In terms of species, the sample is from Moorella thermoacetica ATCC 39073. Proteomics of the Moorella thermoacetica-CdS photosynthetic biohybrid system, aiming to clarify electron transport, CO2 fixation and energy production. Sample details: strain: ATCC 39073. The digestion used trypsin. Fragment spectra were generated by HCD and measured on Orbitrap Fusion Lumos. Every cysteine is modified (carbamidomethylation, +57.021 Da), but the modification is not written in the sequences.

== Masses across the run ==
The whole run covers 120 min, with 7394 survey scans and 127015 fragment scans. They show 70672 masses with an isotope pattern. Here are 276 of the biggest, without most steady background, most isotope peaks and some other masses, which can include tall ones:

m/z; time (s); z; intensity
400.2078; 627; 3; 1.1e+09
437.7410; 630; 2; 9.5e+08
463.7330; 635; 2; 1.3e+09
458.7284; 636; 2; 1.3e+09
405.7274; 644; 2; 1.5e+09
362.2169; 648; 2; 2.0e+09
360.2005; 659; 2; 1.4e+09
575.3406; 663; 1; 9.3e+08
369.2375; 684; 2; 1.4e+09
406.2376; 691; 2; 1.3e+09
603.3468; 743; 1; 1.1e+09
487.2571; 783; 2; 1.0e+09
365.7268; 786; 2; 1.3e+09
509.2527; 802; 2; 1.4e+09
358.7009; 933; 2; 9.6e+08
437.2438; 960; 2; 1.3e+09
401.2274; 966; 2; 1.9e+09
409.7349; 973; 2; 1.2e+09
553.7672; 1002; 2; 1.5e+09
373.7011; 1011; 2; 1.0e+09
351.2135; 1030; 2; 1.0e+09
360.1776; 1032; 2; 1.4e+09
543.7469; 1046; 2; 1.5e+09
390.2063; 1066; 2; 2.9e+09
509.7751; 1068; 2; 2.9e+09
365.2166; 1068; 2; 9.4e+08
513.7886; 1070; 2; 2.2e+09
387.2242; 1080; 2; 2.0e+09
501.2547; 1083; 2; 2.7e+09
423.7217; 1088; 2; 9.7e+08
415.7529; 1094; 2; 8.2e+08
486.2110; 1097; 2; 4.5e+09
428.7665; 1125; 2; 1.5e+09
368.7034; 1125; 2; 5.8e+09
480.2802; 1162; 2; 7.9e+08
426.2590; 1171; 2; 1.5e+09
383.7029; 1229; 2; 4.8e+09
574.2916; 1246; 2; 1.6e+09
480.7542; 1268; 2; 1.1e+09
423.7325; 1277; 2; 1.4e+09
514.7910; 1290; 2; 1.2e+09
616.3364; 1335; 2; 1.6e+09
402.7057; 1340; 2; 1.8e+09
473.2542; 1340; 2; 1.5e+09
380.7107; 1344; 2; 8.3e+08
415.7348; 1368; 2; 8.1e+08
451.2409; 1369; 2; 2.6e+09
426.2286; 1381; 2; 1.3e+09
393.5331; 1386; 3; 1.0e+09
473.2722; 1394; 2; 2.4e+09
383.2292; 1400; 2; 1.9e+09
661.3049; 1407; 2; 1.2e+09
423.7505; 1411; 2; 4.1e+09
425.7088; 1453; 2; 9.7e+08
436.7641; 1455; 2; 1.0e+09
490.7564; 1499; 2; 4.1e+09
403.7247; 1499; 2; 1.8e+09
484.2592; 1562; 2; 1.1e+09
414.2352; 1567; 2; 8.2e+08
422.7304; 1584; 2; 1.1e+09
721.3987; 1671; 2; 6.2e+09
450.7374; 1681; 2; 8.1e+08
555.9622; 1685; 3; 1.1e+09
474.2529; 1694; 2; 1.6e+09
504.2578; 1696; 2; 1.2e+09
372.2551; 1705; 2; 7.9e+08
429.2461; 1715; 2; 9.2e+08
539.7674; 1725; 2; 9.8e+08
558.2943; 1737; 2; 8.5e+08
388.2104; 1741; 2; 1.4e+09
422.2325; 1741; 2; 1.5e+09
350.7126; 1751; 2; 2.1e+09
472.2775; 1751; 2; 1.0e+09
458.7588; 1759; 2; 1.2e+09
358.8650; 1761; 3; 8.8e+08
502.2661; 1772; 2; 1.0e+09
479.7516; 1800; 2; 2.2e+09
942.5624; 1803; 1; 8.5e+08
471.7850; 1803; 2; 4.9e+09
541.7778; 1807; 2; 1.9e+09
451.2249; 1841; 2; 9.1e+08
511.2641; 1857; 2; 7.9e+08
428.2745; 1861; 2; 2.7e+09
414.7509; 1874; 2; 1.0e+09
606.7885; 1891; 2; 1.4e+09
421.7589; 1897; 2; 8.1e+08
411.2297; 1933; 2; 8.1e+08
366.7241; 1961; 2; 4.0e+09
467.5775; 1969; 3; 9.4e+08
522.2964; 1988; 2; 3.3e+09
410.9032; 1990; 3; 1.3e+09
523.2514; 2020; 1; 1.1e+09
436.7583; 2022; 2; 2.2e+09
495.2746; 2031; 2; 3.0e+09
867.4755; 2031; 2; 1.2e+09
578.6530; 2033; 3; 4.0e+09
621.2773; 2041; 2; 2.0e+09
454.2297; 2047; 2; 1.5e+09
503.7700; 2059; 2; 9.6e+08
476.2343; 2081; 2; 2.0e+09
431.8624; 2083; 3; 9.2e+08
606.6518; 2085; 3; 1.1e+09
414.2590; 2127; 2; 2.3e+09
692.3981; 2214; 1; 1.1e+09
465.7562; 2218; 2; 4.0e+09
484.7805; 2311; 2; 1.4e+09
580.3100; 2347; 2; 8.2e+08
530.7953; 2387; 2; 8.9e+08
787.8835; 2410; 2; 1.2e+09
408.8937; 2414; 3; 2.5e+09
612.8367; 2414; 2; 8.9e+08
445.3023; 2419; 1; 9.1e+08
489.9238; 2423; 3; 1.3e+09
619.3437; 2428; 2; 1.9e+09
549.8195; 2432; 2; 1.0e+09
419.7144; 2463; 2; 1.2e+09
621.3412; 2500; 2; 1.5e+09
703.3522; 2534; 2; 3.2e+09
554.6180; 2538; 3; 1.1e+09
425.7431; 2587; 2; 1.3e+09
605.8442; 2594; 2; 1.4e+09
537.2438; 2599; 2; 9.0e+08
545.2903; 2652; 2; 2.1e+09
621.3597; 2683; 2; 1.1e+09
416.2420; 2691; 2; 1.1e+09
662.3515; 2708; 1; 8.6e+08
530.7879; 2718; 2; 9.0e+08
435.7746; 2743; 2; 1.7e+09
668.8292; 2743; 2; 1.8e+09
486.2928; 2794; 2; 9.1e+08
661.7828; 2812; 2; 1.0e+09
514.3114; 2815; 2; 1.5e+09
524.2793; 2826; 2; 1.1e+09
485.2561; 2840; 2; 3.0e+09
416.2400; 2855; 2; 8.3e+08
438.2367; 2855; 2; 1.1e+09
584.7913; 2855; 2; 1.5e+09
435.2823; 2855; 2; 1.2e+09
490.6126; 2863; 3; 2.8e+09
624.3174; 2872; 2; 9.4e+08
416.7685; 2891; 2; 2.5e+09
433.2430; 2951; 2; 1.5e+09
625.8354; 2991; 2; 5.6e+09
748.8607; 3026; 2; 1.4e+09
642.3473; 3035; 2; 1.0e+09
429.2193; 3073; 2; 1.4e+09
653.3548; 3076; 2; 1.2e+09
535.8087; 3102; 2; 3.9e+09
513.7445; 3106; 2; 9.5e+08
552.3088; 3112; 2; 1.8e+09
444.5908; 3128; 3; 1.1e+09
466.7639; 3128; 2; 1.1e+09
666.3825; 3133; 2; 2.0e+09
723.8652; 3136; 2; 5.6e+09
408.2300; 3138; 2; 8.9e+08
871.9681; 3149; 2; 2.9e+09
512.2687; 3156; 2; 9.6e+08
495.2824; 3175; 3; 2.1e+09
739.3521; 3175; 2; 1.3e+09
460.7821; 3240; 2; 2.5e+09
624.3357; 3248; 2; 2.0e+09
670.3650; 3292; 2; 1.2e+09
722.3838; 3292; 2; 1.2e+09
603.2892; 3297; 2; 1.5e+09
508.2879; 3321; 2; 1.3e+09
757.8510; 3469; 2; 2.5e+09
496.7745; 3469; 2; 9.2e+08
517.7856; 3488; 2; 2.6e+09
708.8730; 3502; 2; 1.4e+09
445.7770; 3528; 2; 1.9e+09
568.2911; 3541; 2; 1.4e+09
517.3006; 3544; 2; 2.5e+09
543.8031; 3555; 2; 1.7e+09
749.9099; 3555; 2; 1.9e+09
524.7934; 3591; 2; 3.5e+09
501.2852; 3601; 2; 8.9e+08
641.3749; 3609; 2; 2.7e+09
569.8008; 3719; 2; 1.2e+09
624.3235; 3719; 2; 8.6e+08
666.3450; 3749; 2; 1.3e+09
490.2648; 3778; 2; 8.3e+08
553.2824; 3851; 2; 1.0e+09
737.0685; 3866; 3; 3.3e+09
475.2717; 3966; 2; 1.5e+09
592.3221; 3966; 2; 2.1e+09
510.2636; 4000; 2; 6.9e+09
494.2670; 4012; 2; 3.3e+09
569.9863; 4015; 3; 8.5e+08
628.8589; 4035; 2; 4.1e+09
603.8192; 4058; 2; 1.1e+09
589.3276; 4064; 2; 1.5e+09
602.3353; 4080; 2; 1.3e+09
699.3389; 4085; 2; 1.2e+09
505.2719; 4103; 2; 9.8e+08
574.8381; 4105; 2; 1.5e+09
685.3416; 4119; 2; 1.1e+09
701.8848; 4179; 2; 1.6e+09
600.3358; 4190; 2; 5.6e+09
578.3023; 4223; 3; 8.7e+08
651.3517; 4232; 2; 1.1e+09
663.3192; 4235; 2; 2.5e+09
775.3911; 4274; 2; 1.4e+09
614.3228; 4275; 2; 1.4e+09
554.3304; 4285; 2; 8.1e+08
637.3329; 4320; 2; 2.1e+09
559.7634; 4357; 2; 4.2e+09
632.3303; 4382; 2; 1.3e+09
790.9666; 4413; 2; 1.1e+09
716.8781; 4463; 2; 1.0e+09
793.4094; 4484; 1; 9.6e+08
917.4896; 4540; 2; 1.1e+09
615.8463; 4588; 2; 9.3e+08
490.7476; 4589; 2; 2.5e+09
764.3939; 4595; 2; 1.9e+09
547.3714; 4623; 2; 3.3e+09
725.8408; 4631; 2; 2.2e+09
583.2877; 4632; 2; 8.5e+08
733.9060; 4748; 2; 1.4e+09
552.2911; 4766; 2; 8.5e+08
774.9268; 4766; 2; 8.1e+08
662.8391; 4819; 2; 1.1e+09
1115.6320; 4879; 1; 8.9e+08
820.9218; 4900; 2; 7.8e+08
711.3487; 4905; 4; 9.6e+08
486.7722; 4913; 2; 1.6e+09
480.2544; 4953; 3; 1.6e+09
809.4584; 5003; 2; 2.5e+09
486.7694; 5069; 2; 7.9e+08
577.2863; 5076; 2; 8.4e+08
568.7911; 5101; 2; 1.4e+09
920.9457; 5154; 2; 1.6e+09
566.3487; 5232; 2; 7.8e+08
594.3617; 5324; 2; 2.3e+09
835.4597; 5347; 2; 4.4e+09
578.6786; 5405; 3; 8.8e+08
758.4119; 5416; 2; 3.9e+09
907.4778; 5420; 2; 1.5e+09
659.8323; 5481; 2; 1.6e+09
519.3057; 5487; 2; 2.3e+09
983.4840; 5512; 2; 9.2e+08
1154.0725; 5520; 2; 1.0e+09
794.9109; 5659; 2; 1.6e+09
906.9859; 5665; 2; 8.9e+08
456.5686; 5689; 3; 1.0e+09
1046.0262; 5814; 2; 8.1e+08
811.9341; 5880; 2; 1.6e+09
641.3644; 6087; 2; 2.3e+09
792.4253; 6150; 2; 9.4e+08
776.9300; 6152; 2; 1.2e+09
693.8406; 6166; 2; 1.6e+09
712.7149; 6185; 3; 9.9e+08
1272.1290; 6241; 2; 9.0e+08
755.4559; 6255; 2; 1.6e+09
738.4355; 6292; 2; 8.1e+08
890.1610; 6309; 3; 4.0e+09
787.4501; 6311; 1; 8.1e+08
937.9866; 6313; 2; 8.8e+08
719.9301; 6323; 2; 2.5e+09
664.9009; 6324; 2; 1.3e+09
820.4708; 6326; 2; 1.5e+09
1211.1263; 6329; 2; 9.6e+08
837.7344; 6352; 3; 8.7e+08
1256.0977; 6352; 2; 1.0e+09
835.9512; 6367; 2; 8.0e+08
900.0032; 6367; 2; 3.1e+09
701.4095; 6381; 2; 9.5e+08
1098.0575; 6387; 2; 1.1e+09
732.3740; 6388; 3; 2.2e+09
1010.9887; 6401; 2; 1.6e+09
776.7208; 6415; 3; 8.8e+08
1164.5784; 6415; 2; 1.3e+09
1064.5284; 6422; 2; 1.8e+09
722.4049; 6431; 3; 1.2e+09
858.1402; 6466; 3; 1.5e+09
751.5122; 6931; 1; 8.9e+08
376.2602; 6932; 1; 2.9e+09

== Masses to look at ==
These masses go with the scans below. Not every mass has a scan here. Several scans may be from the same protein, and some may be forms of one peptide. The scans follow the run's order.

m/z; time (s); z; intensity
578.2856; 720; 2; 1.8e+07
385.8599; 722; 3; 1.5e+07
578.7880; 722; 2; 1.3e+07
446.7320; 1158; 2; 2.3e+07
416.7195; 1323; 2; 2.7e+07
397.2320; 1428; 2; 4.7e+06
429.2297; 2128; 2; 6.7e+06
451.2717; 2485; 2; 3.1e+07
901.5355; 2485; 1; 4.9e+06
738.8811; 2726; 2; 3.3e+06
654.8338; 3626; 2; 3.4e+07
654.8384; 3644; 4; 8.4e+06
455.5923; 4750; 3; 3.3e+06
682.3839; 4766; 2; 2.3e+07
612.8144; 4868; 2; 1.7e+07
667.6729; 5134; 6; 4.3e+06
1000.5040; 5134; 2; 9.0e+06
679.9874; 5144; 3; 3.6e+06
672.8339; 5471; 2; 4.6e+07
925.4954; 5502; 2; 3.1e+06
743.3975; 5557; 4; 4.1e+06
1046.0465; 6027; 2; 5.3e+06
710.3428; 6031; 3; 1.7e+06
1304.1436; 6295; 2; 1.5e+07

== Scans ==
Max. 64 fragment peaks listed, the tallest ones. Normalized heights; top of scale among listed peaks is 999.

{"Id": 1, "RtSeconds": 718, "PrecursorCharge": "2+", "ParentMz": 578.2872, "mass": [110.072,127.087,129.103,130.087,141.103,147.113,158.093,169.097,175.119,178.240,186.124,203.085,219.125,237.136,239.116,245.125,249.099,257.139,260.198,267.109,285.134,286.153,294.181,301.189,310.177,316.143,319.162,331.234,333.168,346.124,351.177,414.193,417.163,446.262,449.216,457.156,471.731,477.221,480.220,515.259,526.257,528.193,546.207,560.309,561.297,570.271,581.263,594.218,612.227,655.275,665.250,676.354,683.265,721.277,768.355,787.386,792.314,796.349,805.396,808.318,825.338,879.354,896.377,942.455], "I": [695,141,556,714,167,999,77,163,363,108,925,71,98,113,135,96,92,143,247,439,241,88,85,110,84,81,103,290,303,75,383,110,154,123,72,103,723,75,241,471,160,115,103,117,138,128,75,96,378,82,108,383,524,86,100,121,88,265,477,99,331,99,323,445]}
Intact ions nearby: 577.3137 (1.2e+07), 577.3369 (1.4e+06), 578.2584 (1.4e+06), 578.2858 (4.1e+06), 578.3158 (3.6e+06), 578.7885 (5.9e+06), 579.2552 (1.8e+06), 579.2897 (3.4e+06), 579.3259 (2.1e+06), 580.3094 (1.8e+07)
Suggested sequence: NVHETEDAIK (0.99)
Identified fragments:
110.072	imm H
129.103	y1-H2O
130.087	y1-NH3
147.113	y1
186.124	a2
237.136	internal VH
239.116	internal HE-CO
249.099	internal HE-H2O
260.198	y2
267.109	internal HE
331.234	y3
333.168	b3-H2O
346.124	internal TED
351.177	b3
417.163	internal TEDA
446.262	y4
471.731	y8^2
480.220	b4
581.263	b5
676.354	y6
787.386	y7-H2O
805.396	y7
808.318	b7-NH3
825.338	b7
879.354	b8-NH3
896.377	b8
942.455	y8

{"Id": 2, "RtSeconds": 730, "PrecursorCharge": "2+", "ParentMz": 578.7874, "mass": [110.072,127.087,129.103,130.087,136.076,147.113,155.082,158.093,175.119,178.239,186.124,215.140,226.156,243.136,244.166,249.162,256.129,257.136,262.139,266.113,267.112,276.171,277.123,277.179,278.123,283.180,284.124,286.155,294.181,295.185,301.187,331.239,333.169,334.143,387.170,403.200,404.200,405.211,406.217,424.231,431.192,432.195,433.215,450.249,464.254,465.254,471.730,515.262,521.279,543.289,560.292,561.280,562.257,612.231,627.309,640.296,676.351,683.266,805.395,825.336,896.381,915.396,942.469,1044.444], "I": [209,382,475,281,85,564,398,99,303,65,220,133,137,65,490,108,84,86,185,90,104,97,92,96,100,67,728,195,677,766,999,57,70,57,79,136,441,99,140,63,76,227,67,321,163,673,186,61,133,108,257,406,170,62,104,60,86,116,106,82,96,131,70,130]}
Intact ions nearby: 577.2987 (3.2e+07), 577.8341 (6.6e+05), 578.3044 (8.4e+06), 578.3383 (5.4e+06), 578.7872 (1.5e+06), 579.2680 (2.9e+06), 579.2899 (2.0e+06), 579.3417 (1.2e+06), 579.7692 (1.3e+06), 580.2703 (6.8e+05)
Suggested sequence: NVHETEDAIK picked at isotope +1 (0.99)
Identified fragments:
110.072	imm H
129.103	y1-H2O
130.087	y1-NH3
147.113	y1
186.124	a2
331.239	y3
333.169	b3-H2O
403.200	y7^2
471.730	y8^2
676.351	y6
805.395	y7
825.336	b7
896.381	b8

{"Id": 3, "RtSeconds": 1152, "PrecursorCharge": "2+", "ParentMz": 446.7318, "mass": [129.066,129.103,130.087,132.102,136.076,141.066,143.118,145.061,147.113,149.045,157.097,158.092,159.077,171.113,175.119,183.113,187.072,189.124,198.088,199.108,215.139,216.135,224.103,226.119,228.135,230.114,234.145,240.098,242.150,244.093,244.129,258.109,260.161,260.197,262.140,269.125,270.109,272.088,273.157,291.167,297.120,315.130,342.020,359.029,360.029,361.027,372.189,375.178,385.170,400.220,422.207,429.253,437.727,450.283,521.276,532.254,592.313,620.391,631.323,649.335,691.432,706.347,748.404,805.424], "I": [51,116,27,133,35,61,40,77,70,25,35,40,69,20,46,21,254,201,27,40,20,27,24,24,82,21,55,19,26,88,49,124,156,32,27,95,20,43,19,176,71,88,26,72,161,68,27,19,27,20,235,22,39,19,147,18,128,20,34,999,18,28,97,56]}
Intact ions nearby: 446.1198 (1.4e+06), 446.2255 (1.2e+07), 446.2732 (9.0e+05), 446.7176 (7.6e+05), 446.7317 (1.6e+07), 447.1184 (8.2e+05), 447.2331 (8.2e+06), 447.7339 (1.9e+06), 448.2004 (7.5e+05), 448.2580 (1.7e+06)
Suggested sequence: SGVGAVMGSK (0.99)
Identified fragments:
129.066	internal GA
129.103	y1-H2O
130.087	y1-NH3
143.118	internal AV-CO
145.061	b2
147.113	y1
157.097	internal GV
171.113	internal AV
216.135	a3
226.119	b3-H2O
228.135	internal VGA
234.145	y2
244.129	b3
273.157	y3-H2O
291.167	y3
372.189	b5
422.207	y4
437.727	prec-H2O^2
521.276	y5
592.313	y6
631.323	y7-H2O
649.335	y7
748.404	y8
805.424	y9

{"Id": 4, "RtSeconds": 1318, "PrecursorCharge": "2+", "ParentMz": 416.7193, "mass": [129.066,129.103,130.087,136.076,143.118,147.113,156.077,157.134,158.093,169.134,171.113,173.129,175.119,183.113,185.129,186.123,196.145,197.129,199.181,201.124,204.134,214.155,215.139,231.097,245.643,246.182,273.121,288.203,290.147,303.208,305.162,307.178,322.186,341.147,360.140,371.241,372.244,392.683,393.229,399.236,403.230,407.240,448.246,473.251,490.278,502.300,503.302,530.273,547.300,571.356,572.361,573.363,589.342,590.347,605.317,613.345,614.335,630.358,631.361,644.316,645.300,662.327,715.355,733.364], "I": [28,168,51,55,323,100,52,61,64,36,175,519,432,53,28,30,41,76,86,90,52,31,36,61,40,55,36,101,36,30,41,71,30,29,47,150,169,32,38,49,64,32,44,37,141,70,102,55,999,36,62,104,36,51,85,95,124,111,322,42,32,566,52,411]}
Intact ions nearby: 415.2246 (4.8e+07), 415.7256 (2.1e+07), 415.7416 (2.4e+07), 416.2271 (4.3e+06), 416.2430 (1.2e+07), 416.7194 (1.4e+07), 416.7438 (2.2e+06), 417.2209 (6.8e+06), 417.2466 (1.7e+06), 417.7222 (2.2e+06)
Suggested sequence: VADGPAFR (0.99)
Identified fragments:
143.118	a2
158.093	y1-NH3
171.113	b2
175.119	y1
245.643	y4^2
305.162	y2-NH3
322.186	y2
341.147	internal ADGP
393.229	y3
473.251	y4-NH3
490.278	y4
530.273	y5-NH3
547.300	y5
644.316	y6-H2O
645.300	y6-NH3
662.327	y6
715.355	y7-H2O
733.364	y7

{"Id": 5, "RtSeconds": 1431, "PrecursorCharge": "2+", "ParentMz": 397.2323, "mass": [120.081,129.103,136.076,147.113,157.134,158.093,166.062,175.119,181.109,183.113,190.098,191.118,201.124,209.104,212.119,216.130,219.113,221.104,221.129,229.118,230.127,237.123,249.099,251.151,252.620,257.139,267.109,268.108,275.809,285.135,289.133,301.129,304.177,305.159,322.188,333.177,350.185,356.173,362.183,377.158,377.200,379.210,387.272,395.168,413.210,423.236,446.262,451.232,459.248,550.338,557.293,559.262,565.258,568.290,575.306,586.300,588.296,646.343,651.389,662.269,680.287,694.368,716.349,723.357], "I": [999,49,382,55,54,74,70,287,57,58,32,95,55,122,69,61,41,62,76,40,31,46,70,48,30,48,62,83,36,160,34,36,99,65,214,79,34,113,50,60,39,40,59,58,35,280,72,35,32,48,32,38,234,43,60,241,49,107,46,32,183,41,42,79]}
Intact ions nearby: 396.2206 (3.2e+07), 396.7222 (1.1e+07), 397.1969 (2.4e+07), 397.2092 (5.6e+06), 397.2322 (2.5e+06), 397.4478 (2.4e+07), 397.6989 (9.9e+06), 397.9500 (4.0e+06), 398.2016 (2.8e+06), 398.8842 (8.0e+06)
Suggested sequence: AATYLVR (0.65); or something unlisted (0.35)
Identified fragments:
136.076	imm Y
158.093	y1-NH3
175.119	y1
387.272	y3
550.338	y4
651.389	y5

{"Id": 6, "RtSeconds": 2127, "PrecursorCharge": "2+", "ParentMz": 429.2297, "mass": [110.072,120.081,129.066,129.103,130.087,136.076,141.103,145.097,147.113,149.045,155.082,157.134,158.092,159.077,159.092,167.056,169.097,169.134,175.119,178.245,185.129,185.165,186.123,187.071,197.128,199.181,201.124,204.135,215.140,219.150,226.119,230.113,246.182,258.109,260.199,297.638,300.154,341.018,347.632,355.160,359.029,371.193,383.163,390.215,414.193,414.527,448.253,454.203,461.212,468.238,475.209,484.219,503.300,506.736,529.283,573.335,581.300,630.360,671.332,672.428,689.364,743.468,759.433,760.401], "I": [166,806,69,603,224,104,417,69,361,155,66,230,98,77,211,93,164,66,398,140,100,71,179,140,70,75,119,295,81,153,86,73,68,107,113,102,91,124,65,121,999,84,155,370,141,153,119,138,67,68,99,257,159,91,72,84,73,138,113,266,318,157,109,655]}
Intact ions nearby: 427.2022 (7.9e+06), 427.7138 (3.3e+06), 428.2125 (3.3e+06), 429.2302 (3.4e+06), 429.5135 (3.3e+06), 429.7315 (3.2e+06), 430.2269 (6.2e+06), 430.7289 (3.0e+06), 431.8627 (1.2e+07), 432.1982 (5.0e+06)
Suggested sequence: PAGELWGK (0.99)
Identified fragments:
129.103	y1-H2O
130.087	y1-NH3
141.103	a2
147.113	y1
159.092	imm W
169.097	b2
186.123	y2-H2O
204.135	y2
226.119	b3
258.109	internal AGE
300.154	internal GEL
355.160	b4
371.193	internal AGEL
390.215	y3
503.300	y4
689.364	y6
760.401	y7

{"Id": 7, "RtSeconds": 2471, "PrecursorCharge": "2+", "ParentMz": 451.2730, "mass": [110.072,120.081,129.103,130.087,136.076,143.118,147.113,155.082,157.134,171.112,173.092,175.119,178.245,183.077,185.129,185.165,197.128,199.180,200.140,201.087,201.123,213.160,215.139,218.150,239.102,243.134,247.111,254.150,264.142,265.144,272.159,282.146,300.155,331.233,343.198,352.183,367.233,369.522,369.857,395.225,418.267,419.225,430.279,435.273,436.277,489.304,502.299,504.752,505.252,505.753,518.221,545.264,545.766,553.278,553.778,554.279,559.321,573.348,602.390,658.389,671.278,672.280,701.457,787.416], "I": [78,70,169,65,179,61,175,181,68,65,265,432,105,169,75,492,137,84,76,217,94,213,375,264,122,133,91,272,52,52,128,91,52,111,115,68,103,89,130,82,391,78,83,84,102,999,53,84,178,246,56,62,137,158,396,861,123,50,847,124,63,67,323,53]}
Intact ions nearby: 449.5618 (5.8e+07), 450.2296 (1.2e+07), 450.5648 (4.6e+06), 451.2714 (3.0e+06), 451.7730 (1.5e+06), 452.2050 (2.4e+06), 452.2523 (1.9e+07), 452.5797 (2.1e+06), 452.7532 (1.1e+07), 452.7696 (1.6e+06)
Suggested sequence: EAVLASLAK (0.99)
Identified fragments:
129.103	y1-H2O
130.087	y1-NH3
147.113	y1
173.092	a2
183.077	b2-H2O
200.140	y2-H2O
201.087	b2
201.123	y2-NH3
218.150	y2
272.159	a3
282.146	b3-H2O
300.155	b3
331.233	y3
343.198	internal ASLA
395.225	b4-H2O
418.267	y4
489.304	y5
602.390	y6
701.457	y7

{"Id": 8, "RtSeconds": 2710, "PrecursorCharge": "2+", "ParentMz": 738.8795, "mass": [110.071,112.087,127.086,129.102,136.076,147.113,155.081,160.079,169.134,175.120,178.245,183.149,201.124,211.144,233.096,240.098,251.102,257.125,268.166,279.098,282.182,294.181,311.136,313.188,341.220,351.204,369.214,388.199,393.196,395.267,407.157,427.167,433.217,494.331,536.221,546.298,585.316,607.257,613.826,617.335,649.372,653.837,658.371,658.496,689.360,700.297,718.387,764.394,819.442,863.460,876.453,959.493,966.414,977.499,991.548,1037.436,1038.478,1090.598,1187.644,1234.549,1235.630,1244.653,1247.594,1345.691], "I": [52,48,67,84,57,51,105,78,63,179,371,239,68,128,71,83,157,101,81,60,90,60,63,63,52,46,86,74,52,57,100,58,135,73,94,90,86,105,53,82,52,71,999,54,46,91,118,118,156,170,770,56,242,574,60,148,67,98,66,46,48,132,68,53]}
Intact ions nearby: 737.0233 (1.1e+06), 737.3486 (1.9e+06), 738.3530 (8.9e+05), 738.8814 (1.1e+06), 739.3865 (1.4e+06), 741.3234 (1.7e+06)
Suggested sequence: MTGPLTGTTAISGNR (0.99)
Identified fragments:
112.087	imm R-NH3
175.120	y1
233.096	b2
268.166	internal GPL
369.214	internal TGPL
433.217	y4
546.298	y5
585.316	y12-H2O^2
613.826	y13-H2O^2
617.335	y6
718.387	y7
819.442	y8
876.453	y9
959.493	y10-H2O
977.499	y10
1090.598	y11
1187.644	y12
1244.653	y13
1345.691	y14

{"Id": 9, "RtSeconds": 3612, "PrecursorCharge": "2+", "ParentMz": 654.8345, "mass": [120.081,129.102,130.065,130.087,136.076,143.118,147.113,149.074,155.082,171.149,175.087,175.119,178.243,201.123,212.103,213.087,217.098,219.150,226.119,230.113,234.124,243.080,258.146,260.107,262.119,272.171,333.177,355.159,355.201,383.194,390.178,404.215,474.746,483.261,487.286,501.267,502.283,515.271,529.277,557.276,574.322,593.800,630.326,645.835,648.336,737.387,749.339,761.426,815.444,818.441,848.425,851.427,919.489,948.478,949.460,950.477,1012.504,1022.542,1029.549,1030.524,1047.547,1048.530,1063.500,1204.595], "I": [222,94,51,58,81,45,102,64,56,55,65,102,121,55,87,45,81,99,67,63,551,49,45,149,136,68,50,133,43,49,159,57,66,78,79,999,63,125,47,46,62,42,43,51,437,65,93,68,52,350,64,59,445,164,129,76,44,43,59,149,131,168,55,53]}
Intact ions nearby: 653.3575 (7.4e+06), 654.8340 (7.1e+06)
Suggested sequence: NFQTGIFPGAEK (0.99)
Identified fragments:
120.081	imm F
129.102	y1-H2O
130.087	y1-NH3
147.113	y1
155.082	internal PG
212.103	internal QT-H2O
226.119	internal PGA
230.113	internal QT
234.124	a2
258.146	y2-H2O
262.119	b2
355.159	internal PGAE
390.178	b3
404.215	y4
483.261	y5-H2O
501.267	y5
515.271	y10-H2O^2
630.326	y6-H2O
645.835	prec-H2O^2
648.336	y6
761.426	y7
818.441	y8
919.489	y9
1030.524	y10-NH3
1047.547	y10

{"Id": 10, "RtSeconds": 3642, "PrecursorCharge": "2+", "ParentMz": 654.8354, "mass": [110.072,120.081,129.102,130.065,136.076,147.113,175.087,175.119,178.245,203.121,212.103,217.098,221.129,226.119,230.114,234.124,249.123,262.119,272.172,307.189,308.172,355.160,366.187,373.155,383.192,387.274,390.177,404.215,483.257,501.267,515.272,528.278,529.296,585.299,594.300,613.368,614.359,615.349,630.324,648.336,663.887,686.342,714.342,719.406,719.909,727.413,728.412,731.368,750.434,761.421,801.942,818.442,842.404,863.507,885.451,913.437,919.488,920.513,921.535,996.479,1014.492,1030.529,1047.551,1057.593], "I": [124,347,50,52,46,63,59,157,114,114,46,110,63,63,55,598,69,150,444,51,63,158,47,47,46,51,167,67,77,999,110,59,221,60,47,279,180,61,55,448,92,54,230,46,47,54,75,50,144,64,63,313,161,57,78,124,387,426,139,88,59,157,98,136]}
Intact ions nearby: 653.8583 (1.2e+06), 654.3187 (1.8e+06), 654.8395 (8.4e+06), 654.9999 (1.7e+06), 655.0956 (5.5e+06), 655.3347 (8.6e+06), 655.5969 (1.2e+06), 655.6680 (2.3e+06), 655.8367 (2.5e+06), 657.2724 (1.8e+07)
Same precursor as scan 9 and at about the same time. The peaks in common include that scan's y1, y4, y5, y6, y7, y8, y9 and y10.
Suggested sequence: NFQTGIFPGAEK (0.99)
Identified fragments:
120.081	imm F
129.102	y1-H2O
147.113	y1
212.103	internal QT-H2O
226.119	internal PGA
230.114	internal QT
234.124	a2
262.119	b2
355.160	internal PGAE
373.155	b3-NH3
390.177	b3
404.215	y4
483.257	y5-H2O
501.267	y5
515.272	y10-H2O^2
630.324	y6-H2O
648.336	y6
761.421	y7
818.442	y8
919.488	y9
1030.529	y10-NH3
1047.551	y10
Further peaks fit a co-eluting peptide: IREEGEQATFEVGIHGLHPELVR/4 at m/z 654.84, with y1 175.119, y3 387.274, b4 528.278, b5 585.299, y5 613.368, b6 714.342, b7 842.404, y7 863.507, b8 913.437, b9 1014.492, y9 1057.593

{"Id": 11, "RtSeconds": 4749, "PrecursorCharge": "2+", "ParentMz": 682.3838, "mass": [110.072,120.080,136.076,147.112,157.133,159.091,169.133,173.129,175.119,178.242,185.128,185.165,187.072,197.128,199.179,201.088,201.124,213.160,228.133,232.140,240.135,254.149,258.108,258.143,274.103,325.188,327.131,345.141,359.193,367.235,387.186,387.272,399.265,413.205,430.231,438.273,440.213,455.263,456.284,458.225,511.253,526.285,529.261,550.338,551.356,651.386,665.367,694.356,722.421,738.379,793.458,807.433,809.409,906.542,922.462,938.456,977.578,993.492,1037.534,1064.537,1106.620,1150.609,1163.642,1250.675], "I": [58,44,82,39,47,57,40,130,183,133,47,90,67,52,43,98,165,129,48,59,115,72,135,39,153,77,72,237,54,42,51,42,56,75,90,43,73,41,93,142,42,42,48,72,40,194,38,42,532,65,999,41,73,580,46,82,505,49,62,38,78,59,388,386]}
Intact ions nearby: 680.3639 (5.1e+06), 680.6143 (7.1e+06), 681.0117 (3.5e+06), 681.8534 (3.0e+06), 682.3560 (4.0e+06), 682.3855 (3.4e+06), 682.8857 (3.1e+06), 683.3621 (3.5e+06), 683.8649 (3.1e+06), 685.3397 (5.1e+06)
Suggested sequence: ISGEALAATYLVR (0.99)
Identified fragments:
136.076	imm Y
157.133	internal AL-CO
173.129	a2
175.119	y1
185.128	internal AL
185.165	internal LV-CO
187.072	internal GE
201.088	internal EA
201.124	b2
213.160	internal LV
240.135	b3-H2O
258.108	internal GEA
258.143	b3
274.103	internal SGE
345.141	internal SGEA
359.193	a4
387.186	b4
387.272	y3
430.231	a5
440.213	b5-H2O
458.225	b5
550.338	y4
651.386	y5
722.421	y6
793.458	y7
906.542	y8
977.578	y9
1106.620	y10
1163.642	y11
1250.675	y12

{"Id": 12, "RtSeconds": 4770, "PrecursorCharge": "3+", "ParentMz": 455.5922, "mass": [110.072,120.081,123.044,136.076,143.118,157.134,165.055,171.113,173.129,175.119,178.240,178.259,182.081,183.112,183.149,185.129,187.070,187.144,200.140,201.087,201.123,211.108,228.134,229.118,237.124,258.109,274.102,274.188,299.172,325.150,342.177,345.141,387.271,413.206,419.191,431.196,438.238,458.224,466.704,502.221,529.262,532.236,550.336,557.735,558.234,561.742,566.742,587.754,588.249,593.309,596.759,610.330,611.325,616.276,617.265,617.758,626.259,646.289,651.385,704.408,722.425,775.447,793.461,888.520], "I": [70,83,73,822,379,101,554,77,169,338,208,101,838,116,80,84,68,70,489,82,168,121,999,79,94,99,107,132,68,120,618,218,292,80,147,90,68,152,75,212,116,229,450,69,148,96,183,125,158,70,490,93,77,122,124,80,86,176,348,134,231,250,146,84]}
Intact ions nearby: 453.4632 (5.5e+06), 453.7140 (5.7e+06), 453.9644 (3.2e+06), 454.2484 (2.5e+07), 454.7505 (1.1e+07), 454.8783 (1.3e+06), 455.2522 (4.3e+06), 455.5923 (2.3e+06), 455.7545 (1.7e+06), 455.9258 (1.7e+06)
Suggested sequence: ISGEALAATYLVR picked at isotope +1 (0.99)
Identified fragments:
136.076	imm Y
173.129	a2
175.119	y1
183.112	b2-H2O
201.123	b2
258.109	internal GEA
274.102	internal SGE
274.188	y2
345.141	internal SGEA
387.271	y3
458.224	b5
550.336	y4
651.385	y5
704.408	y6-H2O
722.425	y6
775.447	y7-H2O
793.461	y7
888.520	y8-H2O

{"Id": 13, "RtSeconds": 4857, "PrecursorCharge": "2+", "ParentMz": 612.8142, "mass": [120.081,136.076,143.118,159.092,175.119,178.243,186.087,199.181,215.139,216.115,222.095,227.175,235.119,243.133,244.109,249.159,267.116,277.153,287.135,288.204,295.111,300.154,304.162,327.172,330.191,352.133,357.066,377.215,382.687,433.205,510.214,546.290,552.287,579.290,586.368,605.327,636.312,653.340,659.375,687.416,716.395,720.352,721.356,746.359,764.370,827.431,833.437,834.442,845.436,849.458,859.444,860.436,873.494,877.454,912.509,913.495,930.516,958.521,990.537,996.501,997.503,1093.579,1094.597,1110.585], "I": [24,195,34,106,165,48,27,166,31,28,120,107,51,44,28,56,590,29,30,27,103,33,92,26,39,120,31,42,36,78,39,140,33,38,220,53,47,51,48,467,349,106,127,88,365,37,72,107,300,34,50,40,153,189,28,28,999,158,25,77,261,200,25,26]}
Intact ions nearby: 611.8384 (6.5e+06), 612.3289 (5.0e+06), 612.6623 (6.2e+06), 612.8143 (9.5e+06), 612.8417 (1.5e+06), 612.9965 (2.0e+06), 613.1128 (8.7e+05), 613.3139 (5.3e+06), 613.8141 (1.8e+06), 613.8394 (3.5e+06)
Suggested sequence: MYGWTGQLLR (0.99)
Identified fragments:
136.076	imm Y
159.092	imm W
175.119	y1
186.087	internal GQ
216.115	internal GW-CO
244.109	internal GW
267.116	a2
287.135	internal TGQ
288.204	y2
295.111	b2
352.133	b3
586.368	y5
687.416	y6
873.494	y7
912.509	y8-H2O
913.495	y8-NH3
930.516	y8
1093.579	y9
Further peaks fit a co-eluting peptide: LLYLDLDTTR/2 at m/z 611.84, with b2 227.175, y3 377.215, y5 605.327, y6 720.352, y7 833.437, y8 996.501

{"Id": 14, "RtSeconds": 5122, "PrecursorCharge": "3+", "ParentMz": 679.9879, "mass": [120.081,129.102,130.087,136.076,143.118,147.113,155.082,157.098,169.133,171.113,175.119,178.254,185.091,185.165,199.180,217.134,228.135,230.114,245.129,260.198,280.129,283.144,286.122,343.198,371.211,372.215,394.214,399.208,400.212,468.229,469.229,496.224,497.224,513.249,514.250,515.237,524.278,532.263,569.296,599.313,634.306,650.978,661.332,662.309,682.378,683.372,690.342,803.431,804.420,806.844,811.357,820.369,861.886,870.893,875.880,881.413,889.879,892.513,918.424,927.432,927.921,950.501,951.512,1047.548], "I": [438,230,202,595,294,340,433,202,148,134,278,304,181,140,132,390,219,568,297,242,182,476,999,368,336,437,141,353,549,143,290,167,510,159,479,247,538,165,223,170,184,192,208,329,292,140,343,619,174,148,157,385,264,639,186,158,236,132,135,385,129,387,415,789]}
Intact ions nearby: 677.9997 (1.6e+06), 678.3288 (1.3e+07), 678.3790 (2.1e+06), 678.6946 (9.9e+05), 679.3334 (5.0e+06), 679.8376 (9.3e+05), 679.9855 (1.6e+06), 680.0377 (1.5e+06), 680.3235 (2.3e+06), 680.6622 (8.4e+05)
Suggested sequence: SPLTGAIAASSSGGYFGSELK with a calcium ion in place of two protons (+37.947 Da) (unlocalised) (0.35); or something unlisted (0.65)
Identified fragments:
120.081	imm F
129.102	y1-H2O
130.087	y1-NH3
136.076	imm Y
147.113	y1
157.098	a2
185.091	b2
230.114	internal TGA
260.198	y2
286.122	y5^2
343.198	internal LTGA
650.978	y20^3
811.357	y17-H2O^2
820.369	y17^2
861.886	y18-H2O^2
870.893	y18^2
918.424	y19-H2O^2
927.432	y19^2

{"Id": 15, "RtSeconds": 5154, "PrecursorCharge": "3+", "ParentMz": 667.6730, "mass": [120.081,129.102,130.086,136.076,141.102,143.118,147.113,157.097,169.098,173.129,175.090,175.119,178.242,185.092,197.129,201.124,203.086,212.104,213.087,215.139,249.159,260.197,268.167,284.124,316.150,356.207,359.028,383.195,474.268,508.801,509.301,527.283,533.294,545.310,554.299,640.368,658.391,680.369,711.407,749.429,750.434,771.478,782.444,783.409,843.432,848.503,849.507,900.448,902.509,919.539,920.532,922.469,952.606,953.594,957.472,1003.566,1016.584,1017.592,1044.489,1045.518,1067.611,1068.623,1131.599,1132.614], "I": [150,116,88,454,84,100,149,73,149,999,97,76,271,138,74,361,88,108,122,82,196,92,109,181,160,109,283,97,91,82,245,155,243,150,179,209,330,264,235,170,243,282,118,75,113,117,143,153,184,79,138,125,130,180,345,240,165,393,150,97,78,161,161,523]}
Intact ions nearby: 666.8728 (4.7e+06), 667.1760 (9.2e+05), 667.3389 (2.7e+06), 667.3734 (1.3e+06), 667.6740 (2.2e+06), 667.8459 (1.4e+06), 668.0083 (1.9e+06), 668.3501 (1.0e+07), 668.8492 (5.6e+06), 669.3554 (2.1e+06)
Suggested sequence: SPLTGAIAASSSGGYFGSELK picked at isotope +1 (0.99)
Identified fragments:
120.081	imm F
129.102	y1-H2O
130.086	y1-NH3
136.076	imm Y
147.113	y1
157.097	a2
185.092	b2
260.197	y2
527.283	b6
533.294	y5
640.368	b7
680.369	y6
711.407	b8
782.444	b9
843.432	y7
900.448	y8
957.472	y9

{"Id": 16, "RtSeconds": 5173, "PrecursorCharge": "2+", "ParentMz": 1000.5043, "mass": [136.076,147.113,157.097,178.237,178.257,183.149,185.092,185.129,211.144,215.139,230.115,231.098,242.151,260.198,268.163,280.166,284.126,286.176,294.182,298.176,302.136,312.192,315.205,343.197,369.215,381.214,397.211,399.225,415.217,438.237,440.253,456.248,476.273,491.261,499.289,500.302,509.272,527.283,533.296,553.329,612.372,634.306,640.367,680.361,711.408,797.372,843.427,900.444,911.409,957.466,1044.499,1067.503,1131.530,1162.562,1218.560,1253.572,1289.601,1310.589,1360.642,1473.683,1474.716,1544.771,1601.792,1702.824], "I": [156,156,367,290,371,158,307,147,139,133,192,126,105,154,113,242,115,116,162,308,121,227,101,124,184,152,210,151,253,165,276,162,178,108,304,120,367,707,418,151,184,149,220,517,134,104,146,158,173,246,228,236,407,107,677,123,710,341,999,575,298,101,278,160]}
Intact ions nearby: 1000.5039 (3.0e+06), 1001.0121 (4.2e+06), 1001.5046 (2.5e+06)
Suggested sequence: SPLTGAIAASSSGGYFGSELK (0.99)
Identified fragments:
136.076	imm Y
147.113	y1
157.097	a2
183.149	internal PL-CO
185.092	b2
211.144	internal PL
215.139	internal LT
230.115	internal TGA
242.151	internal GAI
260.198	y2
280.166	b3-H2O
294.182	internal PLT-H2O
298.176	b3
312.192	internal PLT
343.197	internal LTGA
369.215	internal PLTG
381.214	b4-H2O
399.225	b4
438.237	b5-H2O
440.253	internal PLTGA
456.248	b5
476.273	y4
499.289	a6
509.272	b6-H2O
527.283	b6
533.296	y5
612.372	a7
640.367	b7
680.361	y6
711.408	b8
843.427	y7
900.444	y8
957.466	y9
1044.499	y10
1131.530	y11
1218.560	y12
1289.601	y13
1360.642	y14
1544.771	y16
1601.792	y17
1702.824	y18
Further peaks fit a co-eluting peptide: IATEIYGADGVNYTAEADK/2 at m/z 1000.97, with b2 185.129, b3 286.176, b4 415.217, y6 634.306, y7 797.372, y8 911.409, y10 1067.503, y12 1253.572, y13 1310.589

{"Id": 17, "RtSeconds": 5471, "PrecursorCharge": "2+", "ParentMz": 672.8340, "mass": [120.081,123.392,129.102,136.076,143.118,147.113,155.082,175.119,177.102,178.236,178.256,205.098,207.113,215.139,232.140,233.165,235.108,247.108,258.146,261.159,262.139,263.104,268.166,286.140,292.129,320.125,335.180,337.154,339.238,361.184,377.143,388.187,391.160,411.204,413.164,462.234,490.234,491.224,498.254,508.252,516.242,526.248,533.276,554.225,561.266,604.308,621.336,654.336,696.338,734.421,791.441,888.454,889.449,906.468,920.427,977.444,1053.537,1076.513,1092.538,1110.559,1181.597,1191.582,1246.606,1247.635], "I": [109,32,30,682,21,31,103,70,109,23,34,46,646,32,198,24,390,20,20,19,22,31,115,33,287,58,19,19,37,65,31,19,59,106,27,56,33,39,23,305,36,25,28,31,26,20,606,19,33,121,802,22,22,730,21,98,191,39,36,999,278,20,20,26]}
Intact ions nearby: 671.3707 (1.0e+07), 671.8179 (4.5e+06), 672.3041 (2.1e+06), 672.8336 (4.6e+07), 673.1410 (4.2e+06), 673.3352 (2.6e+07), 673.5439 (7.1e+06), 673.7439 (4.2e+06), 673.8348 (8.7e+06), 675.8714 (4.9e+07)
Suggested sequence: YAGFDGIIFEGR (0.99)
Identified fragments:
120.081	imm F
136.076	imm Y
175.119	y1
177.102	internal GF-CO
205.098	internal GF
207.113	a2
232.140	y2
233.165	internal IF-CO
235.108	b2
261.159	internal IF
263.104	internal FD
286.140	internal DGI
292.129	b3
320.125	internal GFD
361.184	y3
377.143	internal GFDG
391.160	internal AGFD
491.224	y4-NH3
508.252	y4
554.225	b5
604.308	y5-NH3
621.336	y5
734.421	y6
791.441	y7
888.454	y8-H2O
889.449	y8-NH3
906.468	y8
1053.537	y9
1092.538	y10-H2O
1110.559	y10
1181.597	y11

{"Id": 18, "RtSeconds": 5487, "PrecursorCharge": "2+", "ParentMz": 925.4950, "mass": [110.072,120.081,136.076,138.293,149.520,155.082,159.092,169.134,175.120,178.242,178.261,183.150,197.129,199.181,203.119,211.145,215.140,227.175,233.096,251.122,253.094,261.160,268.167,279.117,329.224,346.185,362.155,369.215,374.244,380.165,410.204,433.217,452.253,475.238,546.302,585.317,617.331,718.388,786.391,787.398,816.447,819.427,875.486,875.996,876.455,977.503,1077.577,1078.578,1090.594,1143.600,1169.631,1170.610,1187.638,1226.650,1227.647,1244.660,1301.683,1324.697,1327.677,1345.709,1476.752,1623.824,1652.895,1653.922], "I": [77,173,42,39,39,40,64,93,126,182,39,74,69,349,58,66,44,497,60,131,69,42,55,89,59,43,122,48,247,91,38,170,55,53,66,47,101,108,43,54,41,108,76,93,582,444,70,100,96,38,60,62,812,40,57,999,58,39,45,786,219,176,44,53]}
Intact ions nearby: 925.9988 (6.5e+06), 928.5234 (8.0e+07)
Compared with scan 8, the neutral mass is about 373.23 Da heavier. Recurring here: scan 8's y7, y8, y9, y10, y11, y12, y13 and y14.
Suggested sequence: LIFMTGPLTGTTAISGNR (0.99)
Identified fragments:
120.081	imm F
155.082	internal GP
175.120	y1
183.150	internal PL-CO
197.129	internal LT-H2O
199.181	a2
211.145	internal PL
215.140	internal LT
227.175	b2
233.096	internal MT
251.122	internal FM-CO
261.160	internal IF
268.167	internal GPL
279.117	internal FM
346.185	y3
362.155	internal FMT-H2O
369.215	internal TGPL
374.244	b3
380.165	internal FMT
433.217	y4
546.302	y5
585.317	y12-H2O^2
617.331	y6
718.388	y7
819.427	y8
876.455	y9
977.503	y10
1090.594	y11
1169.631	y12-H2O
1170.610	y12-NH3
1187.638	y12
1226.650	y13-H2O
1227.647	y13-NH3
1244.660	y13
1345.709	y14
1476.752	y15
1623.824	y16

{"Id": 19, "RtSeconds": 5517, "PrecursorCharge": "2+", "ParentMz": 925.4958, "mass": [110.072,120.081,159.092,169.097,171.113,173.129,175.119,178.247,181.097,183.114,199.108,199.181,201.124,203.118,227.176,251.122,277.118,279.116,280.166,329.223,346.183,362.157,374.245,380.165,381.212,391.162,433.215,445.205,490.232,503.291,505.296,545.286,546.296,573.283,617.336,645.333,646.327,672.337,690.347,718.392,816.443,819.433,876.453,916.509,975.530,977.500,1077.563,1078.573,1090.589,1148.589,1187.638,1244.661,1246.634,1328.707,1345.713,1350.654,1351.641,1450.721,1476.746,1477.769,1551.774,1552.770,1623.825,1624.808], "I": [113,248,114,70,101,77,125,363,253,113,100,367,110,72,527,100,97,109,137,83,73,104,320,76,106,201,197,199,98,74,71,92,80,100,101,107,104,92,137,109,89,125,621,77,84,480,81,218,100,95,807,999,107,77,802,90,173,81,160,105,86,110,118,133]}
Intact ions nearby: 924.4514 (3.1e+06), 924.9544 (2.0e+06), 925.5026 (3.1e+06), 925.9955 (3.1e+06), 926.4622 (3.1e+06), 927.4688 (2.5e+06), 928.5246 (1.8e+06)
Same precursor as scan 18. Shared peaks include that scan's y9, y10, y11, y12, y13, y14, y15 and y16.
Suggested sequence: LIFMTGPLTGTTAISGNR (0.99)
Identified fragments:
120.081	imm F
173.129	internal IS-CO
175.119	y1
183.114	internal IS-H2O
199.181	a2
201.124	internal IS
227.176	b2
251.122	internal FM-CO
279.116	internal FM
346.183	y3
374.245	b3
380.165	internal FMT
433.215	y4
546.296	y5
617.336	y6
718.392	y7
819.433	y8
876.453	y9
977.500	y10
1090.589	y11
1187.638	y12
1244.661	y13
1345.713	y14
1476.746	y15
1623.825	y16

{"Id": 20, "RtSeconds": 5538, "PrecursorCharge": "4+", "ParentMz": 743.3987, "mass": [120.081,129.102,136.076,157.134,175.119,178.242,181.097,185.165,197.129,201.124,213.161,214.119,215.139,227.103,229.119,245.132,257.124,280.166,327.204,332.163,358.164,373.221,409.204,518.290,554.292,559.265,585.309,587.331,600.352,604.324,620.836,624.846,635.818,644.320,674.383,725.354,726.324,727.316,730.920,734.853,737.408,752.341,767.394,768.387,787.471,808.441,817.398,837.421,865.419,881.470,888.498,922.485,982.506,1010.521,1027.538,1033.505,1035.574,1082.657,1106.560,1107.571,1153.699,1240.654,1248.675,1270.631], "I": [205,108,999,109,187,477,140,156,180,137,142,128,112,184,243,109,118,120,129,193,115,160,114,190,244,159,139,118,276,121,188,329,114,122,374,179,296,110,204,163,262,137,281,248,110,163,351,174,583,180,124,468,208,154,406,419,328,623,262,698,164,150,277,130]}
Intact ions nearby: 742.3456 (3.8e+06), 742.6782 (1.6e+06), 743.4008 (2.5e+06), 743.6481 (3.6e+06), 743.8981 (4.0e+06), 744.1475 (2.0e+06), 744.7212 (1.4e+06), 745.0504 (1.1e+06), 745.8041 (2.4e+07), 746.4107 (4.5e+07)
Suggested sequence: ANDVTHGGLPAYGTGVLVNVINAHGGLPTR (0.90)
Identified fragments:
136.076	imm Y
175.119	y1
327.204	internal LVN
332.163	internal PAY
373.221	y3
518.290	y10^2
600.352	y6
624.846	y12^2
674.383	y13^2
730.920	y14^2
737.408	y7
752.341	b8
808.441	y8
837.421	a9
865.419	b9
922.485	y9
1033.505	b11
1035.574	y10
1248.675	y12

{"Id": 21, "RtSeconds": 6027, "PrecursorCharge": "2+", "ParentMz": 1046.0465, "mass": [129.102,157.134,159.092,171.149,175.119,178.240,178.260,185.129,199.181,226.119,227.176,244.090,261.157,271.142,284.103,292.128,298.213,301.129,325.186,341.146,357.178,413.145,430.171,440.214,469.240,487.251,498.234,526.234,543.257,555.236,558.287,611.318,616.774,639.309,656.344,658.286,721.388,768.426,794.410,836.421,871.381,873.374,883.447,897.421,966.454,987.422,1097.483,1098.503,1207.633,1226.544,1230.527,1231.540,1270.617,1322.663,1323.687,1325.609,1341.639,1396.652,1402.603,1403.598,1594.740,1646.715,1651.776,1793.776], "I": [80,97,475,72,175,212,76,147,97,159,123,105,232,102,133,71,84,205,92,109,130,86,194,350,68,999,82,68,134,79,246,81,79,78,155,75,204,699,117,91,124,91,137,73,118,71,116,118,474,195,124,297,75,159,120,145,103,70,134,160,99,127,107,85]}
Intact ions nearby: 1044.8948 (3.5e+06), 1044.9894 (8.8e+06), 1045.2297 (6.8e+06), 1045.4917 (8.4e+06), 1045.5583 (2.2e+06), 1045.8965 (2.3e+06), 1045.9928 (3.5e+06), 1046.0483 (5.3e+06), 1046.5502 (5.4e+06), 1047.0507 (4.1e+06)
Suggested sequence: ILWNEIDPQVDPLAPENK (0.99)
Identified fragments:
129.102	y1-H2O
159.092	imm W
199.181	a2
227.176	b2
261.157	y2
325.186	internal PQV
341.146	internal DPQ
357.178	internal NEI
430.171	internal WNE
440.214	internal DPQV
469.240	y4-H2O
487.251	y4
543.257	internal LWNE
558.287	y5
639.309	b5-NH3
656.344	b5
768.426	y7
883.447	y8
1207.633	y11
1322.663	y12

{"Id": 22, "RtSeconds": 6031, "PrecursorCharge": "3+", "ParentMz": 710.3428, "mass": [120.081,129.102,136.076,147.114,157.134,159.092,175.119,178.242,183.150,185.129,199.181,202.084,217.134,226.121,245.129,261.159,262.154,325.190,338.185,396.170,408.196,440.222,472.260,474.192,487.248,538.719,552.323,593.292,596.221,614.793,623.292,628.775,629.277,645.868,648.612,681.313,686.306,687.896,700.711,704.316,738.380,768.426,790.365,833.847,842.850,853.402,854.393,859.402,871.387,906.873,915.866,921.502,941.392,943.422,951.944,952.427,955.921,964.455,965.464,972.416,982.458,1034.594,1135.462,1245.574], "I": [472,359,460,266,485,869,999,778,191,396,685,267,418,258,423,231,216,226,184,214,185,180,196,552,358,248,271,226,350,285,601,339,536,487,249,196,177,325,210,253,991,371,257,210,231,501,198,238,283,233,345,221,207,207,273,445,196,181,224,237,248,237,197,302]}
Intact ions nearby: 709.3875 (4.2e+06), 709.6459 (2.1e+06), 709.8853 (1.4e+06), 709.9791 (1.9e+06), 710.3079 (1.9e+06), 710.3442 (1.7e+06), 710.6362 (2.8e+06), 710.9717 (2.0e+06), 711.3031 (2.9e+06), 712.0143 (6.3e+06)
Suggested sequence: ILWNEIDPQVDPLAPENK and a calcium ion in place of two protons (+37.947 Da), position not fixed by the fragments (0.40); or something unlisted (0.60)
Identified fragments:
129.102	y1-H2O
147.114	y1
159.092	imm W
199.181	a2
261.159	y2
487.248	y4
623.292	y11^2
768.426	y7
943.422	y16-NH3^2
951.944	y16^2
1245.574	y11

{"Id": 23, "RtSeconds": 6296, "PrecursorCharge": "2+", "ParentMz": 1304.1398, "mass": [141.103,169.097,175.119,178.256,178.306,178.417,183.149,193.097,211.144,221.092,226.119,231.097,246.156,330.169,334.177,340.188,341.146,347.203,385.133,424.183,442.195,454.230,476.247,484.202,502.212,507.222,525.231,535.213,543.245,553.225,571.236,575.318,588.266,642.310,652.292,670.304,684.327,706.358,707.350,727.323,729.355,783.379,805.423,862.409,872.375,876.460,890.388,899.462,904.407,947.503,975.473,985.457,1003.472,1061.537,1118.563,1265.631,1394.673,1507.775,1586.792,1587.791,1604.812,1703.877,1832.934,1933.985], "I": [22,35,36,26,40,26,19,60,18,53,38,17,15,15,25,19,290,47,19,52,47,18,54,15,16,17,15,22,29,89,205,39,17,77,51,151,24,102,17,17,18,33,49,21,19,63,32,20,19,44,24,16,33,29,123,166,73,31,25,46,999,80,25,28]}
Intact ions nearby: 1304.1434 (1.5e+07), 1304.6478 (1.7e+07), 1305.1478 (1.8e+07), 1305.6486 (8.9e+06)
Suggested sequence: GYLPAGDTEVPLEFGNAAVMVETAR (0.99)
Identified fragments:
141.103	internal PA-CO
169.097	internal PA
175.119	y1
183.149	internal LP-CO
193.097	a2
211.144	internal LP
221.092	b2
226.119	internal PAG
231.097	internal TE
246.156	y2
330.169	internal TEV
334.177	b3
340.188	internal PLE
341.146	internal PAGD
347.203	y3
442.195	internal PAGDT
476.247	y4
571.236	internal PAGDTE
575.318	y5
706.358	y6
805.423	y7
876.460	y8
904.407	b9
947.503	y9
975.473	a10
985.457	b10-H2O
1003.472	b10
1061.537	y10
1118.563	y11
1265.631	y12
1394.673	y13
1586.792	y15-H2O
1587.791	y15-NH3
1604.812	y15
1703.877	y16
1832.934	y17
1933.985	y18

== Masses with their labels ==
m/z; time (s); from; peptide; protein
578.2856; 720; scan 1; NVHETEDAIK; Aldehyde ferredoxin oxidoreductase (Q2RKJ9)
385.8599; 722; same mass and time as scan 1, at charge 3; NVHETEDAIK; Aldehyde ferredoxin oxidoreductase (Q2RKJ9)
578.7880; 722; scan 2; NVHETEDAIK picked at isotope +1; Aldehyde ferredoxin oxidoreductase (Q2RKJ9)
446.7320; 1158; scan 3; SGVGAVMGSK; Aldehyde ferredoxin oxidoreductase (Q2RKJ9)
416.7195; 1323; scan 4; VADGPAFR; Aldehyde ferredoxin oxidoreductase (Q2RKJ9)
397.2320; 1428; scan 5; AATYLVR (uncertain); Aldehyde ferredoxin oxidoreductase (Q2RKJ9), if the peptide is right
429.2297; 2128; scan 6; PAGELWGK; Aldehyde ferredoxin oxidoreductase (Q2RKJ9)
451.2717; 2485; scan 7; EAVLASLAK; Aldehyde ferredoxin oxidoreductase (Q2RKJ9)
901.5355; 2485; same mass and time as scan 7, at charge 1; EAVLASLAK; Aldehyde ferredoxin oxidoreductase (Q2RKJ9)
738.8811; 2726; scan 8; MTGPLTGTTAISGNR; Aldehyde ferredoxin oxidoreductase (Q2RKJ9)
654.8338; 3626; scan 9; NFQTGIFPGAEK; Aldehyde ferredoxin oxidoreductase (Q2RKJ9)
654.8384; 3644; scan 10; NFQTGIFPGAEK; Aldehyde ferredoxin oxidoreductase (Q2RKJ9)
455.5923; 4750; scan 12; ISGEALAATYLVR picked at isotope +1; Aldehyde ferredoxin oxidoreductase (Q2RKJ9)
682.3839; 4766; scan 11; ISGEALAATYLVR; Aldehyde ferredoxin oxidoreductase (Q2RKJ9)
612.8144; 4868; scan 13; MYGWTGQLLR; Aldehyde ferredoxin oxidoreductase (Q2RKJ9)
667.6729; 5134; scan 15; SPLTGAIAASSSGGYFGSELK picked at isotope +1; Aldehyde ferredoxin oxidoreductase (Q2RKJ9)
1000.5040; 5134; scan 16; SPLTGAIAASSSGGYFGSELK; Aldehyde ferredoxin oxidoreductase (Q2RKJ9)
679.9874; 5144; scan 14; SPLTGAIAASSSGGYFGSELK plus a calcium ion in place of two protons (+37.947 Da), site not determined (only a guess); Aldehyde ferredoxin oxidoreductase (Q2RKJ9), if the peptide is right
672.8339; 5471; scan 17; YAGFDGIIFEGR; Aldehyde ferredoxin oxidoreductase (Q2RKJ9)
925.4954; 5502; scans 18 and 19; LIFMTGPLTGTTAISGNR; Aldehyde ferredoxin oxidoreductase (Q2RKJ9)
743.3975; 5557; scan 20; ANDVTHGGLPAYGTGVLVNVINAHGGLPTR; Aldehyde ferredoxin oxidoreductase (Q2RKJ9)
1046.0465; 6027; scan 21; ILWNEIDPQVDPLAPENK; Aldehyde ferredoxin oxidoreductase (Q2RKJ9)
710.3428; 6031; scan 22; ILWNEIDPQVDPLAPENK with a calcium ion in place of two protons (+37.947 Da); the site is not settled (only a guess); Aldehyde ferredoxin oxidoreductase (Q2RKJ9), if the peptide is right
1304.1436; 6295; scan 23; GYLPAGDTEVPLEFGNAAVMVETAR; Aldehyde ferredoxin oxidoreductase (Q2RKJ9)

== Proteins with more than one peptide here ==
- Scans 1, 2, 3, 4, 6, 7, 8, 9, 10, 11, 12, 13, 15, 16, 17, 18, 19, 20, 21 and 23: 15 peptides of Aldehyde ferredoxin oxidoreductase (Moth_0722, Q2RKJ9). These scans cover residues 1-10, 41-76, 83-115, 133-150, 186-195, 210-226, 229-283 and 363-387 of its 599 residues. Scans 5, 14 and 22 may belong here too.